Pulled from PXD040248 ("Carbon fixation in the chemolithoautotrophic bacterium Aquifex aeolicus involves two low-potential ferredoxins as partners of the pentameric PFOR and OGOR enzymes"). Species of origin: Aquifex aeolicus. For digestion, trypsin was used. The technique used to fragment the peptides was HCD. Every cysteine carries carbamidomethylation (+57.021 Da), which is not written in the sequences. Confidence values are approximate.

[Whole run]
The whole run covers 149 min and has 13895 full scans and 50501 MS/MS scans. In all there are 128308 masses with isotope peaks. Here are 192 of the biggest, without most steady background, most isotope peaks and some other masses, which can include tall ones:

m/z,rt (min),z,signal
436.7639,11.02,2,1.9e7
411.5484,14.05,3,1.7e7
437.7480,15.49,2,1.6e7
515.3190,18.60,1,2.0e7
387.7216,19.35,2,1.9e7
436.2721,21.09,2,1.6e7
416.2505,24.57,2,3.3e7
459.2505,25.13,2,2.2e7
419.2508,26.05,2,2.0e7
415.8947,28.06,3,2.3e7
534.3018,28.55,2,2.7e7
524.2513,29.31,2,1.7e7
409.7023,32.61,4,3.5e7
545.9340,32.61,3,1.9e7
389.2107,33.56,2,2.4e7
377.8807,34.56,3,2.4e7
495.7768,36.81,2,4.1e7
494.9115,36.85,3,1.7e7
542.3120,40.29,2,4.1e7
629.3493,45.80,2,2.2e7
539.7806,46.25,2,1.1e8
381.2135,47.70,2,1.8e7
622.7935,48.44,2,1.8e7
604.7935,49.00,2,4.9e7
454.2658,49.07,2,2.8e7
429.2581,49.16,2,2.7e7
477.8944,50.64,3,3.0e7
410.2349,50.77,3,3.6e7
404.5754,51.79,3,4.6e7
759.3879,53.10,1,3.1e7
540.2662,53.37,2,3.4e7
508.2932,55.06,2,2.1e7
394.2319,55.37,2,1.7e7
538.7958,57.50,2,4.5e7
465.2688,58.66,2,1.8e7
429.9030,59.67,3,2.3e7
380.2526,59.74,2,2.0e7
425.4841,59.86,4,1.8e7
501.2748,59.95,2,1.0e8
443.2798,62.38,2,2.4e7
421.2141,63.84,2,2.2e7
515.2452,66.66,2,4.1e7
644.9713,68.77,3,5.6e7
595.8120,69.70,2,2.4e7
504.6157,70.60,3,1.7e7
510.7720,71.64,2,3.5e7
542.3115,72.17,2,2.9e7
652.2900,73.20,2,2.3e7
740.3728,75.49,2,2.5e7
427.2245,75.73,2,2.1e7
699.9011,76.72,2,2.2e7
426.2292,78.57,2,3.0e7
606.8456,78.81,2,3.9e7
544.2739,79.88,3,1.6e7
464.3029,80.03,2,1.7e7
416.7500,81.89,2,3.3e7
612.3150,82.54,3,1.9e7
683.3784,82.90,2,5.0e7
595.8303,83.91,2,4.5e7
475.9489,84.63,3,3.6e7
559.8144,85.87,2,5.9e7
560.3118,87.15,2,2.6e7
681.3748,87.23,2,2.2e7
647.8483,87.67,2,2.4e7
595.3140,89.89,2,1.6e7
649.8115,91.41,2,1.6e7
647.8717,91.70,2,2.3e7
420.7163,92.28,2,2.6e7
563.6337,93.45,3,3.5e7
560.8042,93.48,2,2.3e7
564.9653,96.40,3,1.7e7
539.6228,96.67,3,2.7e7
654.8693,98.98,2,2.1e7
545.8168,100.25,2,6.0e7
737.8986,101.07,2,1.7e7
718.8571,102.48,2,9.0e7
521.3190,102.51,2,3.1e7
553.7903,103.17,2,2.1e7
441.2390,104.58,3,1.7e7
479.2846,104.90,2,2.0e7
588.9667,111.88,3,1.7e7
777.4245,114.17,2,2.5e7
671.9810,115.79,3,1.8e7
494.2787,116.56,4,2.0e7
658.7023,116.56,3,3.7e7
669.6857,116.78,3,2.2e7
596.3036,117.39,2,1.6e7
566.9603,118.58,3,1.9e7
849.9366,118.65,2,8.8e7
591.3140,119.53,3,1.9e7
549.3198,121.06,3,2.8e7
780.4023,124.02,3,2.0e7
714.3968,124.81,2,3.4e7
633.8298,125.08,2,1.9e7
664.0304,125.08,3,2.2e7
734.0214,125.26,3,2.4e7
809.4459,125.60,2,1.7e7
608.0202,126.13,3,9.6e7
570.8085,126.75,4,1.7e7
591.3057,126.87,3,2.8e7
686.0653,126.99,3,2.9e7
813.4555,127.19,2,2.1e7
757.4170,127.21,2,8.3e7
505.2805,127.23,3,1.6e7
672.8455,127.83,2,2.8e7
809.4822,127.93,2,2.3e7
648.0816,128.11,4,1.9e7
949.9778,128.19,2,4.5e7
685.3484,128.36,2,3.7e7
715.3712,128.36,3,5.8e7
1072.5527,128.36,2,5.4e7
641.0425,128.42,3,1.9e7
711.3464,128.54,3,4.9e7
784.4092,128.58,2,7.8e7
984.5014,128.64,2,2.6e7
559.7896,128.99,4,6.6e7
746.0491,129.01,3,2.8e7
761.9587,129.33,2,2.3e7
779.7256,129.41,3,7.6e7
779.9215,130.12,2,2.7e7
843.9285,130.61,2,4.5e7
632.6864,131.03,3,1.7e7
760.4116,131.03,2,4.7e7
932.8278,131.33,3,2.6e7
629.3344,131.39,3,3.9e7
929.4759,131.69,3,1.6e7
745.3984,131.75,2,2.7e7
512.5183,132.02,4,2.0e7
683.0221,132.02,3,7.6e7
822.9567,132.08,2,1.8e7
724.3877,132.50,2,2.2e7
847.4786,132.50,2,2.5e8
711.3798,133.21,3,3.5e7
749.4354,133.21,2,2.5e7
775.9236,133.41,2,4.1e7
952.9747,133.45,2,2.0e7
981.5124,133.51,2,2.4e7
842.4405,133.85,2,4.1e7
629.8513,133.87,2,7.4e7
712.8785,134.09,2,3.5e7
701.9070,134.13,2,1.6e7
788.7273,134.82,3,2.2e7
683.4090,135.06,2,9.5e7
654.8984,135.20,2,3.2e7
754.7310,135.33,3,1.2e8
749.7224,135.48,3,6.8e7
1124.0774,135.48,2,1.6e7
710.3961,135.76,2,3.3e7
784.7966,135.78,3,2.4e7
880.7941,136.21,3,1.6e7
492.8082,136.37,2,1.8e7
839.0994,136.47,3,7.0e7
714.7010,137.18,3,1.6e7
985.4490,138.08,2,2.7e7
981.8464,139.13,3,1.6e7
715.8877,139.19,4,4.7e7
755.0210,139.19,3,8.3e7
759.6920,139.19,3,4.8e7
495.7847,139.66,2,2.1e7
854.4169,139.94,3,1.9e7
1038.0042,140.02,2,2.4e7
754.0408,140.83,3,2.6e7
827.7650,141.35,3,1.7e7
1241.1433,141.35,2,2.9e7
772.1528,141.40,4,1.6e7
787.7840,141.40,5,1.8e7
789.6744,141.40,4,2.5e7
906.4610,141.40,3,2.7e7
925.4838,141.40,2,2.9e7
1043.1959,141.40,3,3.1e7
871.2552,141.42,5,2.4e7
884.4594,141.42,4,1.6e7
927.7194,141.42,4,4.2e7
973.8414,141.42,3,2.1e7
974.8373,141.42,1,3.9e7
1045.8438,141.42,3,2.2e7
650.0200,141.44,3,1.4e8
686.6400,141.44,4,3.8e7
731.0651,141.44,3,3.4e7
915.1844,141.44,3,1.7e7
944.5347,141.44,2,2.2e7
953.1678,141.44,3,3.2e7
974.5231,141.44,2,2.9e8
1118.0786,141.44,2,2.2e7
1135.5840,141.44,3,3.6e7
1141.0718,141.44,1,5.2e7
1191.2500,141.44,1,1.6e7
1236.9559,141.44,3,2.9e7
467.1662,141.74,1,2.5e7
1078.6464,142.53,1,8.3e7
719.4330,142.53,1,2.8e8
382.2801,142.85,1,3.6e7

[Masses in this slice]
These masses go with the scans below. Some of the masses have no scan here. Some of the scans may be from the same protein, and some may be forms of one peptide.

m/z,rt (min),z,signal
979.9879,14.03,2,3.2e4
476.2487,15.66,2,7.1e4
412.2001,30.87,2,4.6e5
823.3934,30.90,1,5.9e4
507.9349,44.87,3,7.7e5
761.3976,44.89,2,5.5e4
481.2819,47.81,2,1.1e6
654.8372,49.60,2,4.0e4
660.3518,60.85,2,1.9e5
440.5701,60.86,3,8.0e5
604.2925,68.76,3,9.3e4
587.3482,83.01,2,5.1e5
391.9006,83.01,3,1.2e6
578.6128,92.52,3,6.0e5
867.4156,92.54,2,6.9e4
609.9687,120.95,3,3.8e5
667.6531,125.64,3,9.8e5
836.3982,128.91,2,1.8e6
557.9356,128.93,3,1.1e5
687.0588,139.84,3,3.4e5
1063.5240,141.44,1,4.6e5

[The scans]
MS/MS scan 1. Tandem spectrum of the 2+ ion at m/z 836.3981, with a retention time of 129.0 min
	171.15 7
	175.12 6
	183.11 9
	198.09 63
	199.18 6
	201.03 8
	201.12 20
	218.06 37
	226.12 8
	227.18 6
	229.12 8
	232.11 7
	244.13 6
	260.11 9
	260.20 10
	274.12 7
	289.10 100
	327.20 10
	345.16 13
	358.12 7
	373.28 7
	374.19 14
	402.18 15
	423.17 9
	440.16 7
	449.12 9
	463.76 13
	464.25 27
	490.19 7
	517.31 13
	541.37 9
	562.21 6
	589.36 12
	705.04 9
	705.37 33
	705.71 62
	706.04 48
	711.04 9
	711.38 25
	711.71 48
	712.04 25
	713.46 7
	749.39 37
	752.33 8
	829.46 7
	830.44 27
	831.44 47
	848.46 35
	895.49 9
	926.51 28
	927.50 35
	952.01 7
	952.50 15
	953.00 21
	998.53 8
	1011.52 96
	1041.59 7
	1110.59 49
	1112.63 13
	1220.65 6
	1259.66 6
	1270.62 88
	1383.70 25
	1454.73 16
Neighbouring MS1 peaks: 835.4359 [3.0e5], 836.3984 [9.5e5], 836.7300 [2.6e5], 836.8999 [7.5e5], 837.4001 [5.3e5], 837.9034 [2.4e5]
Peptide matches:
- GCALCVYVCSELLK (prob. 99%)
Source protein: Ferredoxin oxidoreductase 1 subunit ForD (forD1, O67251)
Annotation: y2 +LK = 260.20 | y3 +L = 373.28 | y5 +SE = 589.36 | y6 +C = 749.39 | y7 +V = 848.46 | y8 +Y = 1011.52 | y9 +V = 1110.59 | y10 +C = 1270.62 | y11 +L = 1383.70 | y12 +A = 1454.73 | b2 +GC = 218.06 | b3 +A = 289.10 | b4 +L = 402.18 | b5 +C = 562.21 | y7-H2O = 830.44 | a4 = 374.19 | internal LL-CO = 199.18 | internal LL = 227.18 | internal CV-CO = 232.11 | internal CV = 260.11 | internal LC = 274.12 | internal CAL = 345.16 | internal CVY = 423.17 | internal CSEL = 490.19

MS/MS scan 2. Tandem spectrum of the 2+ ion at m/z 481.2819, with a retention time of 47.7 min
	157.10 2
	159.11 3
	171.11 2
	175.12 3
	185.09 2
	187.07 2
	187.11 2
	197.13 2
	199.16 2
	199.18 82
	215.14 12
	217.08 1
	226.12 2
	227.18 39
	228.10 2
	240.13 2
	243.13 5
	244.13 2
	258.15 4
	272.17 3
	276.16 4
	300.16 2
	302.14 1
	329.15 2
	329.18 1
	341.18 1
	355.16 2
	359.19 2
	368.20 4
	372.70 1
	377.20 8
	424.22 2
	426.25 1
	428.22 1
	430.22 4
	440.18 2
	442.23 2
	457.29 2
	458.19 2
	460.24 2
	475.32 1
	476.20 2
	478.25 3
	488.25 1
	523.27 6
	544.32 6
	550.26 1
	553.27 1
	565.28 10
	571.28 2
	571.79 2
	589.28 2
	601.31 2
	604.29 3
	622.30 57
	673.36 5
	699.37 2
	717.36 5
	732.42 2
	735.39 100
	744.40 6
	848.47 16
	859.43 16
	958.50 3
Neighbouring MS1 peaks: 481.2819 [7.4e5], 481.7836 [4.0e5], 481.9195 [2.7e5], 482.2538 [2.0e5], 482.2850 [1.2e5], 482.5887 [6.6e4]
Peptide matches:
- LLIGSTTEK (prob. 99%)
Source protein: UspA domain-containing protein (aq_855, O67022)
Annotation: y3 +TEK = 377.20 | y4 +T = 478.25 | y5 +S = 565.28 | y6 +G = 622.30 | y7 +I = 735.39 | y7++ = 368.20 | y8 +L = 848.47 | b2 +LL = 227.18 | y2-H2O = 258.15 | y3-H2O = 359.19 | y4-H2O = 460.24 | y6-H2O = 604.29 | a2 = 199.18 | internal IG = 171.11
Probable co-eluting peptide: IEGVSVDAESGKPR (3+, m/z 481.92): y1 = 175.12 | b2 = 243.13 | y2 = 272.17 | b3 = 300.16 | y4 = 457.29 | y5 = 544.32 | y6 = 673.36 | y7 = 744.40 | y8 = 859.43 | y9 = 958.50

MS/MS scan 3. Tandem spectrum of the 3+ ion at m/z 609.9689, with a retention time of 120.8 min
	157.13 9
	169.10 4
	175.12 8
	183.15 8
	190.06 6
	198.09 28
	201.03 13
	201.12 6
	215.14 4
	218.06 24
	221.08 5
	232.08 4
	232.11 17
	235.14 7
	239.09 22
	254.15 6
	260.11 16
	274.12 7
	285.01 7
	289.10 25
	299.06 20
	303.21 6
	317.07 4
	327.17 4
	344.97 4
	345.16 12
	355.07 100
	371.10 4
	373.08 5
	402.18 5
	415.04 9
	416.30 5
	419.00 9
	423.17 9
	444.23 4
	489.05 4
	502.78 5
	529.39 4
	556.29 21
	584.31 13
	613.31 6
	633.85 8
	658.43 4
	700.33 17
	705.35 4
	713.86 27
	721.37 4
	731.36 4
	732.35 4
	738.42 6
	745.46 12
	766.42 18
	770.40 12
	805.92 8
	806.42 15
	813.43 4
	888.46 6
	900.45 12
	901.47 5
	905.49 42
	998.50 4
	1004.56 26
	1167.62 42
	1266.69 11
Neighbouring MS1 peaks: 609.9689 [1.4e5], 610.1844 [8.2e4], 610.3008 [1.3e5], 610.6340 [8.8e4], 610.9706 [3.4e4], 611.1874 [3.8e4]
Relative to scan 1, this peptide measures about 156.10 Da heavier. Shared peaks include scan 1's b2, b3 and b4. Moved by the same mass: that scan's y2 to 416.30 (y3 here), y3 to 529.39 (y4 here), y5 to 745.46 (y6 here), y6 to 905.49 (y7 here), y7 to 1004.56 (y8 here).
Peptide matches:
- GCALCVYVCSELLKR (prob. 99%)
Source protein: Ferredoxin oxidoreductase 1 subunit ForD (forD1, O67251)
Annotation: y1 +R = 175.12 | y2 +K = 303.21 | y3 +L = 416.30 | y4 +L = 529.39 | y5 +E = 658.43 | y6 +S = 745.46 | y7 +C = 905.49 | y8 +V = 1004.56 | y8++ = 502.78 | y9 +Y = 1167.62 | y9++ = 584.31 | y10 +V = 1266.69 | y10++ = 633.85 | y11++ +C = 713.86 | y12++ +L = 770.40 | y13++ +A = 805.92 | b2 +GC = 218.06 | b3 +A = 289.10 | b4 +L = 402.18 | y7-NH3 = 888.46 | y11-NH3++ = 705.35 | a2 = 190.06 | internal CAL = 345.16 | internal CVY = 423.17 | internal ALCV = 444.23 | y13++ M+1 = 806.42
Probable co-eluting peptide: DRGVAGPLYSISAYTMK (3+, m/z 610.31): b6 = 556.29 | y6 = 700.33 | b8 = 766.42 | y8 = 900.45

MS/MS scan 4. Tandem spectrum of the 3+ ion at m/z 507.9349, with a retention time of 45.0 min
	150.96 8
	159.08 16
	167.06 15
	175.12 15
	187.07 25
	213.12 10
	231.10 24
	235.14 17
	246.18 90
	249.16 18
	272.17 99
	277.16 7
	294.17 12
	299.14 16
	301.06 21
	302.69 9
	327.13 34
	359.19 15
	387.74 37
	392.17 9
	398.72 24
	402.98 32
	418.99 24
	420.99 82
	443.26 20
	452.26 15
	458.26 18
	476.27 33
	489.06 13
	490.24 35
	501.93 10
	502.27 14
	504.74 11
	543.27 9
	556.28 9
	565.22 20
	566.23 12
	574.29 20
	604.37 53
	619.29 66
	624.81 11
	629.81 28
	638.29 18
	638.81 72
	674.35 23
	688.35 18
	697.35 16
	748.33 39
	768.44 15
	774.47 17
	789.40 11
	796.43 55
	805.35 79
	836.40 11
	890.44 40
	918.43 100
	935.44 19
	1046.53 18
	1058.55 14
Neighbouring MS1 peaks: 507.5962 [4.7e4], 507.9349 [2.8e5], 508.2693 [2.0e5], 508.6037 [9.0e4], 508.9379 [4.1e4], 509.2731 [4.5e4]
Peptide matches:
- GRFEEEGIKTEVK (prob. 99%)
Source protein: UspA domain-containing protein (aq_855, O67022)
Annotation: y2 +VK = 246.18 | y4 +TE = 476.27 | y5 +K = 604.37 | y5++ = 302.69 | y7 +GI = 774.47 | y7++ = 387.74 | y8++ +E = 452.26 | b4 = 490.24 | b5 +E = 619.29 | b6 +E = 748.33 | b7 +G = 805.35 | b8 +I = 918.43 | b9 +K = 1046.53 | b10++ +T = 574.29 | b11++ +E = 638.81 | b12++ +V = 688.35 | y4-H2O = 458.26 | y5-NH3++ = 294.17 | y8-H2O++ = 443.26 | b11-H2O++ = 629.81 | a8 = 890.44 | prec-H2O+++ = 501.93 | internal EG-CO = 159.08 | internal EG = 187.07 | internal TE = 231.10 | internal KTE = 359.19 | prec-H2O+++ M+1 = 502.27

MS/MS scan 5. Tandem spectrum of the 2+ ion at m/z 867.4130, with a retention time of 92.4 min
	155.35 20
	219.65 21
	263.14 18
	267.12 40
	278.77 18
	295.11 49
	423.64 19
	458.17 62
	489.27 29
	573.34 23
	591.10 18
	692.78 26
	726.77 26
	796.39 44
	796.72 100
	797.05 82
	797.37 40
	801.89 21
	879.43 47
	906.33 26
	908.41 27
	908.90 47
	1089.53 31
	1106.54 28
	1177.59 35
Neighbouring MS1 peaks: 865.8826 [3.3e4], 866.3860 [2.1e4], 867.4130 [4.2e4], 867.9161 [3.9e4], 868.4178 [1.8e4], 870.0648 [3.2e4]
Peptide matches:
- MYYVAQVIKDECSK (prob. 90%)
Source protein: Ferredoxin oxidoreductase 1 subunit ForD (forD1, O67251)
Annotation: y7 = 879.43 | y9 +QV = 1106.54 | y10 +A = 1177.59 | y13++ +YYV = 801.89 | b2 +MY = 295.11 | b3 +Y = 458.17 | y9-NH3 = 1089.53 | a2 = 267.12

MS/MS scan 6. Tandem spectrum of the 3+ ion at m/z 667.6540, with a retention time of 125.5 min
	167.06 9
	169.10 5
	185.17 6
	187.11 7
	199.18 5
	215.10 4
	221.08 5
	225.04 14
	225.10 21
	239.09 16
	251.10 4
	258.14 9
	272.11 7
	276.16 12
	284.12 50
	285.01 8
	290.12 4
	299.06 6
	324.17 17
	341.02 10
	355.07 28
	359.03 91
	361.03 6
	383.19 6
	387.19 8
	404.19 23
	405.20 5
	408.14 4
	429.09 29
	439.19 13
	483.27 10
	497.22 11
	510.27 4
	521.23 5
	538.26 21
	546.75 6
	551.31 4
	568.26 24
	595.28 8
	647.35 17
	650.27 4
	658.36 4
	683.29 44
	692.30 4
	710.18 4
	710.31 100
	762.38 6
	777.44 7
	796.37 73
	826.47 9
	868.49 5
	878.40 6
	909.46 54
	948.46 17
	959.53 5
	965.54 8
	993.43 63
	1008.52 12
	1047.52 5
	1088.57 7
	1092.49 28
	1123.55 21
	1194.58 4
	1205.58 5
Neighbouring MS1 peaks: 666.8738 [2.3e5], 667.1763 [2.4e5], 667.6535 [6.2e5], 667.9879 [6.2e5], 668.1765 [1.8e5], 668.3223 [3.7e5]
Peptide matches:
- SHVDVGDPADVILDYEEK (prob. 99%)
Source protein: UspA domain-containing protein (aq_855, O67022)
Annotation: y2 +EK = 276.16 | y3 +E = 405.20 | y4 +Y = 568.26 | y5 +D = 683.29 | y6 +L = 796.37 | y7 +I = 909.46 | y8 +V = 1008.52 | y9 +D = 1123.55 | y10 +A = 1194.58 | b2 +SH = 225.10 | b3 +V = 324.17 | b4 +D = 439.19 | b5 +V = 538.26 | b6 +G = 595.28 | b7 +D = 710.31 | b8++ +P = 404.19 | b9 +A = 878.40 | b10 +D = 993.43 | b10++ = 497.22 | b11 +V = 1092.49 | b11++ = 546.75 | b12 +I = 1205.58 | y2-H2O = 258.14 | y3-H2O = 387.19 | y17-H2O++ = 948.46 | b7-H2O = 692.30 | a5 = 510.27 | internal PA = 169.10 | internal VD-CO = 187.11 | internal VD = 215.10 | internal DPA = 284.12 | internal PADV = 383.19 | internal DYE = 408.14

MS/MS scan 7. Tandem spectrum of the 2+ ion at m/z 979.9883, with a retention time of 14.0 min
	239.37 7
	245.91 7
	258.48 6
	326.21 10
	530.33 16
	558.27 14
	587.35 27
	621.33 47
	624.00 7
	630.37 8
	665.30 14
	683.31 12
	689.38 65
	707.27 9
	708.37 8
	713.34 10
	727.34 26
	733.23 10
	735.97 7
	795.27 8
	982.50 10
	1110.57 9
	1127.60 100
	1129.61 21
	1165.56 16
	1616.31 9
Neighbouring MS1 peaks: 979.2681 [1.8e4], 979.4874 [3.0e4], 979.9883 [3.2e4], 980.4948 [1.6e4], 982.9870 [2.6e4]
Peptide matches: none found

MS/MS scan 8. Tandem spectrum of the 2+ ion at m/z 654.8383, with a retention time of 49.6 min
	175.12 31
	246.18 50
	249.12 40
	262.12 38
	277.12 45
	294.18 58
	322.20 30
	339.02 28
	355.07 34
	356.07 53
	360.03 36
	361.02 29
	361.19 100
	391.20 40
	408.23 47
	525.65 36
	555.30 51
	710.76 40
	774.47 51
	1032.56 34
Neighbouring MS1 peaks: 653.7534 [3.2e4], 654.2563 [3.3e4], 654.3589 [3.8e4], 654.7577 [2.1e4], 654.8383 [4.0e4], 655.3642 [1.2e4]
Compared with scan 4, this peptide measures about 213.12 Da lighter. Recurring here: that scan's y2 and y7. Moved by the same mass: that scan's b4 to 277.12 (b2 here).
Peptide matches:
- FEEEGIKTEVK (prob. 60%)
Source protein: UspA domain-containing protein (aq_855, O67022), if the peptide is right
Annotation: y2 +VK = 246.18 | y7 = 774.47 | y9 +EE = 1032.56 | b2 +FE = 277.12 | a2 = 249.12

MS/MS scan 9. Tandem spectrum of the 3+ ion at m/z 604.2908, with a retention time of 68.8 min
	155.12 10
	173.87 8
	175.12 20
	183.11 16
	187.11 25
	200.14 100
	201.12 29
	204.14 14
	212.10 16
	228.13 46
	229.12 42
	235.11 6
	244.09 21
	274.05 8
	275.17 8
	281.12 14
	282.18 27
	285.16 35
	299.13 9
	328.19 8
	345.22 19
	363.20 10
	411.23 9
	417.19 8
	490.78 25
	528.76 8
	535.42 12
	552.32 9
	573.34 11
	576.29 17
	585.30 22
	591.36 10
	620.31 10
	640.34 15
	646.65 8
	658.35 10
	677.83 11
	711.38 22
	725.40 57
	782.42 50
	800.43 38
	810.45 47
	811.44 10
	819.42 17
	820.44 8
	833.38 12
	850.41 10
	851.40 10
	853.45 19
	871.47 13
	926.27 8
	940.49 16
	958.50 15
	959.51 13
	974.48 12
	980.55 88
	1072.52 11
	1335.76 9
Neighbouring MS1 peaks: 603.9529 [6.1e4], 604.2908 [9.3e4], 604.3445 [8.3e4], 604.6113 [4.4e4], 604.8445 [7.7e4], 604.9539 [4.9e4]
Peptide matches: not identified
Part of the spectrum fits: NIGIVAHIDAGK (2+, m/z 604.34): y2 = 204.14 | b2 = 228.13 | y3 = 275.17 | b3 = 285.16 | y6 = 640.34 | y7 = 711.38 | y8 = 810.45 | y10 = 980.55

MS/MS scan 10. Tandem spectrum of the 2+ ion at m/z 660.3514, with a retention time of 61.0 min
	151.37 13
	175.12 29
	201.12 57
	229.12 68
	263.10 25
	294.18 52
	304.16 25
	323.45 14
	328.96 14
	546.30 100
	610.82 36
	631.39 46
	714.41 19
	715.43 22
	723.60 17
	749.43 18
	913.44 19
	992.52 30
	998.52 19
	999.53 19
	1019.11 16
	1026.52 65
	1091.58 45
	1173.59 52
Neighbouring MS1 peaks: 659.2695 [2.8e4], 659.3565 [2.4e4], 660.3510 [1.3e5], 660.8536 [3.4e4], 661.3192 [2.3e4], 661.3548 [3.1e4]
Peptide matches:
- VEVQDREGLFK (prob. 99%)
Source protein: Trigger factor (tig, Q9F695)
Annotation: y2 +FK = 294.18 | y6 = 749.43 | y8 +QD = 992.52 | y9 +V = 1091.58 | y9++ = 546.30 | y10++ +E = 610.82 | b2 +VE = 229.12 | b8 = 913.44 | b9 +L = 1026.52 | b10 +F = 1173.59 | a2 = 201.12

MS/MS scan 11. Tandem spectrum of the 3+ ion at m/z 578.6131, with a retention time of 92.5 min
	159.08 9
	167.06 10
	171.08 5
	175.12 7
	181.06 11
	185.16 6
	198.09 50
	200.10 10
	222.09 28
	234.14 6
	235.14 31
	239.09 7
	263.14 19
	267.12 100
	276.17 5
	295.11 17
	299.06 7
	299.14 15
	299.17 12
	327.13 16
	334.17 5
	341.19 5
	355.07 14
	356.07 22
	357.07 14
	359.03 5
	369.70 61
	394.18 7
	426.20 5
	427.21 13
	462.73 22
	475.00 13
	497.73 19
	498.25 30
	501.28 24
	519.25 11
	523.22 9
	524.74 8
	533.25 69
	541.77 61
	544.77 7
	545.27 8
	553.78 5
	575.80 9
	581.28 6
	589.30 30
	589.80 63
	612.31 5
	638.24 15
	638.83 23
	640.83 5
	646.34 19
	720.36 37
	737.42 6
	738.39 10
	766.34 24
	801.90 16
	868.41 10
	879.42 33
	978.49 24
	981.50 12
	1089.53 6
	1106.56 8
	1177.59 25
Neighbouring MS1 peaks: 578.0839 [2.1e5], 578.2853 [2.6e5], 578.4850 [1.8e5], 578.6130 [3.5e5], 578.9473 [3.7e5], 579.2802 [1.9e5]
Same neutral mass as scan 5, in a different charge state and at about the same time. Shared peaks include that scan's b2, y7, y9, y10 and y13++.
Peptide matches:
- MYYVAQVIKDECSK (prob. 99%)
Source protein: Ferredoxin oxidoreductase 1 subunit ForD (forD1, O67251)
Annotation: y2 +SK = 234.14 | y3 +C = 394.18 | y4 +E = 523.22 | y5 +D = 638.24 | y6 +K = 766.34 | y7 +I = 879.42 | y8 +V = 978.49 | y9 +Q = 1106.56 | y9++ = 553.78 | y10 +A = 1177.59 | y10++ = 589.30 | y11++ +V = 638.83 | y12++ +Y = 720.36 | y13++ +Y = 801.90 | b2 +MY = 295.11 | y9-NH3 = 1089.53 | y9-H2O++ = 544.77 | y9-NH3++ = 545.27 | a2 = 267.12 | internal VAQ = 299.17 | internal YVA = 334.17 | internal YYV = 426.20

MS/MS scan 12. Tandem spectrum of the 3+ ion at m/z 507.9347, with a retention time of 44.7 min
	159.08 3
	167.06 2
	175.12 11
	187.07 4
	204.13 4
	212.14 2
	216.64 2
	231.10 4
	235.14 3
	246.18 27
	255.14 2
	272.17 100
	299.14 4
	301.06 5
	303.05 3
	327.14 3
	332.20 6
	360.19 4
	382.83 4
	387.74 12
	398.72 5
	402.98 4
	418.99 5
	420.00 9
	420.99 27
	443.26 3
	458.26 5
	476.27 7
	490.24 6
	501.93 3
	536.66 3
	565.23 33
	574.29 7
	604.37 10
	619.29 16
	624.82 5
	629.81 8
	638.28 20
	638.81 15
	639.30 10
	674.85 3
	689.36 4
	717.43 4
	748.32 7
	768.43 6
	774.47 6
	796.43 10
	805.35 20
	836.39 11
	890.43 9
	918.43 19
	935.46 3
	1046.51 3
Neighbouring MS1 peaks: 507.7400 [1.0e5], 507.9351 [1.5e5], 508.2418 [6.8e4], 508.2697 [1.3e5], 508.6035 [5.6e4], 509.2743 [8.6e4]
The same precursor as scan 4 and at about the same time. Recurring here: that scan's b9, b10++, b11++, y2, y4, y5, y7 and y7++.
Peptide matches:
- GRFEEEGIKTEVK (prob. 99%)
Source protein: UspA domain-containing protein (aq_855, O67022)
Annotation: y2 +VK = 246.18 | y4 +TE = 476.27 | y5 +K = 604.37 | y7 +GI = 774.47 | y7++ = 387.74 | b4 = 490.24 | b5 +E = 619.29 | b6 +E = 748.32 | b7 +G = 805.35 | b8 +I = 918.43 | b9 +K = 1046.51 | b10++ +T = 574.29 | b11++ +E = 638.81 | y4-H2O = 458.26 | y8-H2O++ = 443.26 | b11-H2O++ = 629.81 | prec-H2O+++ = 501.93

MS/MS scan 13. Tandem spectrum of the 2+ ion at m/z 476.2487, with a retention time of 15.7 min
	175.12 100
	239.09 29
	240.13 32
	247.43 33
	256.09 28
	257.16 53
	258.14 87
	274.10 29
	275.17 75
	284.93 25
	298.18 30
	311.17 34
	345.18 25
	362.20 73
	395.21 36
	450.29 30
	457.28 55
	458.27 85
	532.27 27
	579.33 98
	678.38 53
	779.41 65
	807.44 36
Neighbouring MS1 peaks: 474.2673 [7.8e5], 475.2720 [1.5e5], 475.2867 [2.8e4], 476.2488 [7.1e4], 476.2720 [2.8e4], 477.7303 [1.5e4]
Peptide matches:
- GSEVEFRK (prob. 90%)
Source protein: UspA domain-containing protein (aq_855, O67022)
Annotation: y3 +FRK = 450.29 | y4 +E = 579.33 | y5 +V = 678.38 | y6 +E = 807.44 | b3 +GSE = 274.10 | y6-H2O++ = 395.21 | b3-H2O = 256.09

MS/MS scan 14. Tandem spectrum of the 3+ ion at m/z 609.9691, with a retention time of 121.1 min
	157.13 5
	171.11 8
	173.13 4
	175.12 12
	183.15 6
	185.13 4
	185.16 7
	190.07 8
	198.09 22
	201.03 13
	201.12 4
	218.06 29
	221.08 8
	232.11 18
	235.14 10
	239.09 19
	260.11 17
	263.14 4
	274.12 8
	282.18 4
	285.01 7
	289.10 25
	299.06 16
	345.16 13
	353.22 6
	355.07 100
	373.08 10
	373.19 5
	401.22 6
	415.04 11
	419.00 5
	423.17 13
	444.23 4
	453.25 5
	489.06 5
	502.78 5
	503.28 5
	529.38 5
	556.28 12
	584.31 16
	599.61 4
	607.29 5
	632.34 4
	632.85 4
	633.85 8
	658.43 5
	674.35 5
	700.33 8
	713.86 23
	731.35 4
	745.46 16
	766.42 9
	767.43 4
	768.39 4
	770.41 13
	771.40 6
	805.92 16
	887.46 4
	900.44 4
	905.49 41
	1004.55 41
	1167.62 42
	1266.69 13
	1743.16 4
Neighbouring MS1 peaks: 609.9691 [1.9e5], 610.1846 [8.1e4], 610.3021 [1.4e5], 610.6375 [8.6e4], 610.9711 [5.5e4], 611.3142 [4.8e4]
The same precursor as scan 3 and at about the same time. Recurring here: scan 3's y8++, y9, y9++, y10, y10++, y11++, y12++ and y13++.
Peptide matches:
- GCALCVYVCSELLKR (prob. 99%)
Source protein: Ferredoxin oxidoreductase 1 subunit ForD (forD1, O67251)
Annotation: y1 +R = 175.12 | y4 +LLK = 529.38 | y5 +E = 658.43 | y6 +S = 745.46 | y7 +C = 905.49 | y7++ = 453.25 | y8 +V = 1004.55 | y8++ = 502.78 | y9 +Y = 1167.62 | y9++ = 584.31 | y10 +V = 1266.69 | y10++ = 633.85 | y11++ +C = 713.86 | y12++ +L = 770.41 | y13++ +A = 805.92 | b2 +GC = 218.06 | b3 +A = 289.10 | a2 = 190.07 | internal AL-CO = 157.13 | internal AL = 185.13 | internal CV-CO = 232.11 | internal VY-CO = 235.14 | internal CV = 260.11 | internal VY = 263.14 | internal LC = 274.12 | internal CAL = 345.16 | internal LCV = 373.19 | internal CVY = 423.17 | internal ALCV = 444.23 | y8++ M+1 = 503.28

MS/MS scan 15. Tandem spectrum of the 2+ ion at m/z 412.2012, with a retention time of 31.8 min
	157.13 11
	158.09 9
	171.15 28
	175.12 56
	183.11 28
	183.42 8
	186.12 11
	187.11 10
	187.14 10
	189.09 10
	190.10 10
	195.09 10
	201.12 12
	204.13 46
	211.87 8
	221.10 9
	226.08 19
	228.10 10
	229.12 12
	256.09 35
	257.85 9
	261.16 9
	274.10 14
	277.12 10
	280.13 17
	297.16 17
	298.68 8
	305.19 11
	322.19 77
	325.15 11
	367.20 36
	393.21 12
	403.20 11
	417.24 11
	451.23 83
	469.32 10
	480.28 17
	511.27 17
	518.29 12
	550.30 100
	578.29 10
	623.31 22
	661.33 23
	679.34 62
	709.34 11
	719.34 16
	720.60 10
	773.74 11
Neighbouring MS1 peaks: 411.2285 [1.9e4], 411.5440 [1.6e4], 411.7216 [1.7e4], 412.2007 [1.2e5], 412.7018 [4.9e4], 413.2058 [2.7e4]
Against scan 13, this peptide measures about 128.10 Da lighter. Recurring here: scan 13's b3. Shifted by that mass: scan 13's y3 to 322.19 (y2 here), y4 to 451.23 (y3 here), y5 to 550.30 (y4 here), y6 to 679.34 (y5 here).
Peptide matches:
- GSEVEFR (prob. 99%)
Source protein: UspA domain-containing protein (aq_855, O67022)
Annotation: y1 +R = 175.12 | y2 +F = 322.19 | y3 +E = 451.23 | y4 +V = 550.30 | y5 +E = 679.34 | b3 +GSE = 274.10 | y1-NH3 = 158.09 | y5-H2O = 661.33 | b3-H2O = 256.09 | prec-H2O++ = 403.20 | internal EV-CO = 201.12 | internal EV = 229.12

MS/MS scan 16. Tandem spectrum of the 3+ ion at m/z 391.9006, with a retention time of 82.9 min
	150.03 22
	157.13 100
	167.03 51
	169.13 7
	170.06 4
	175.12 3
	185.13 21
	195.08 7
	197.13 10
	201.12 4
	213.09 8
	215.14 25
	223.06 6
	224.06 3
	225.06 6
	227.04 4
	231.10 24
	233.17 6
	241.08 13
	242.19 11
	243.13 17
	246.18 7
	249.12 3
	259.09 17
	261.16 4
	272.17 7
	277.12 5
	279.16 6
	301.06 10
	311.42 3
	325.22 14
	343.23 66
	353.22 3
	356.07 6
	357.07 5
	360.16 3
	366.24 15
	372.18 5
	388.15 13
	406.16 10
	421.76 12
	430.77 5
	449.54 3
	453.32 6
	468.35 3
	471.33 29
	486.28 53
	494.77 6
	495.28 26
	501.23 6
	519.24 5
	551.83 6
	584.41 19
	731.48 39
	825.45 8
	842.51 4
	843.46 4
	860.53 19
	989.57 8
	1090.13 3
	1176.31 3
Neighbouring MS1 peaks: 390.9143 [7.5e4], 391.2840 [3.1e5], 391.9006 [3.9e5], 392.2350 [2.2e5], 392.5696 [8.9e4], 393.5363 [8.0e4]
Peptide matches:
- ALEEFLKPVK (prob. 99%)
Source protein: UspA domain-containing protein (aq_855, O67022)
Annotation: y2 +VK = 246.18 | y3 +P = 343.23 | y4 +K = 471.33 | y5 +L = 584.41 | y6 +F = 731.48 | y6++ = 366.24 | y7 +E = 860.53 | y7++ = 430.77 | y8 +E = 989.57 | y8++ = 495.28 | y9++ +L = 551.83 | b2 +AL = 185.13 | y3-H2O = 325.22 | y4-H2O = 453.32 | y7-H2O = 842.51 | y7-H2O++ = 421.76 | y8-H2O++ = 486.28 | a2 = 157.13 | internal PV-CO = 169.13 | internal PV = 197.13 | internal LE-CO = 215.14 | internal EE-CO = 231.10 | internal FL-CO = 233.17 | internal EE-H2O = 241.08 | internal LK = 242.19 | internal LE = 243.13 | internal EF-CO = 249.12 | internal EE = 259.09 | internal FL = 261.16 | internal EF = 277.12 | internal LEE = 372.18 | internal EEF-H2O = 388.15 | internal EEF = 406.16

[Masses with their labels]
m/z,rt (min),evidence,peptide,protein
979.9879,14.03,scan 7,not assigned,-
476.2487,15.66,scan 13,GSEVEFRK,UspA domain-containing protein (O67022)
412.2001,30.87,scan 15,GSEVEFR,UspA domain-containing protein (O67022)
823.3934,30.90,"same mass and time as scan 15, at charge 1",GSEVEFR,UspA domain-containing protein (O67022)
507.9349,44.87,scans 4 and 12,GRFEEEGIKTEVK,UspA domain-containing protein (O67022)
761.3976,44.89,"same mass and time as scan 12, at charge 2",GRFEEEGIKTEVK,UspA domain-containing protein (O67022)
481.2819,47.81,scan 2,LLIGSTTEK,UspA domain-containing protein (O67022)
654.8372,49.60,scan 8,FEEEGIKTEVK (uncertain),"UspA domain-containing protein (O67022), if the peptide is right"
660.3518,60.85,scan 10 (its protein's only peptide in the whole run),VEVQDREGLFK,tig (rests on one peptide)
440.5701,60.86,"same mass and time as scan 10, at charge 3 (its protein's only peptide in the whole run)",VEVQDREGLFK,tig (rests on one peptide)
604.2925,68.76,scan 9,not assigned,-
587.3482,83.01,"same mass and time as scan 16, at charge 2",ALEEFLKPVK,UspA domain-containing protein (O67022)
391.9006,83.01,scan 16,ALEEFLKPVK,UspA domain-containing protein (O67022)
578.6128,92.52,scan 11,MYYVAQVIKDECSK,forD1
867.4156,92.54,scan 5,MYYVAQVIKDECSK,forD1
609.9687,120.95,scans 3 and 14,GCALCVYVCSELLKR,forD1
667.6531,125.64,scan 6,SHVDVGDPADVILDYEEK,UspA domain-containing protein (O67022)
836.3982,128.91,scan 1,GCALCVYVCSELLK,forD1
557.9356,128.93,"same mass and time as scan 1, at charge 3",GCALCVYVCSELLK,forD1
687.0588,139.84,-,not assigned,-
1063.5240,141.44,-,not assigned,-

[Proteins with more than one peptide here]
- Scans 1, 3, 5, 11 and 14: 3 peptides of Ferredoxin oxidoreductase 1 subunit ForD (forD1, O67251). These scans cover residues 1-14 and 48-62 of its 79 residues.
- Scans 2, 4, 6, 12, 13, 15 and 16: 6 peptides of UspA domain-containing protein (aq_855, O67022). These scans cover residues 79-88, 91-108, 127-135, 149-156 and 224-236 of its 297 residues. Scan 8 may belong here too.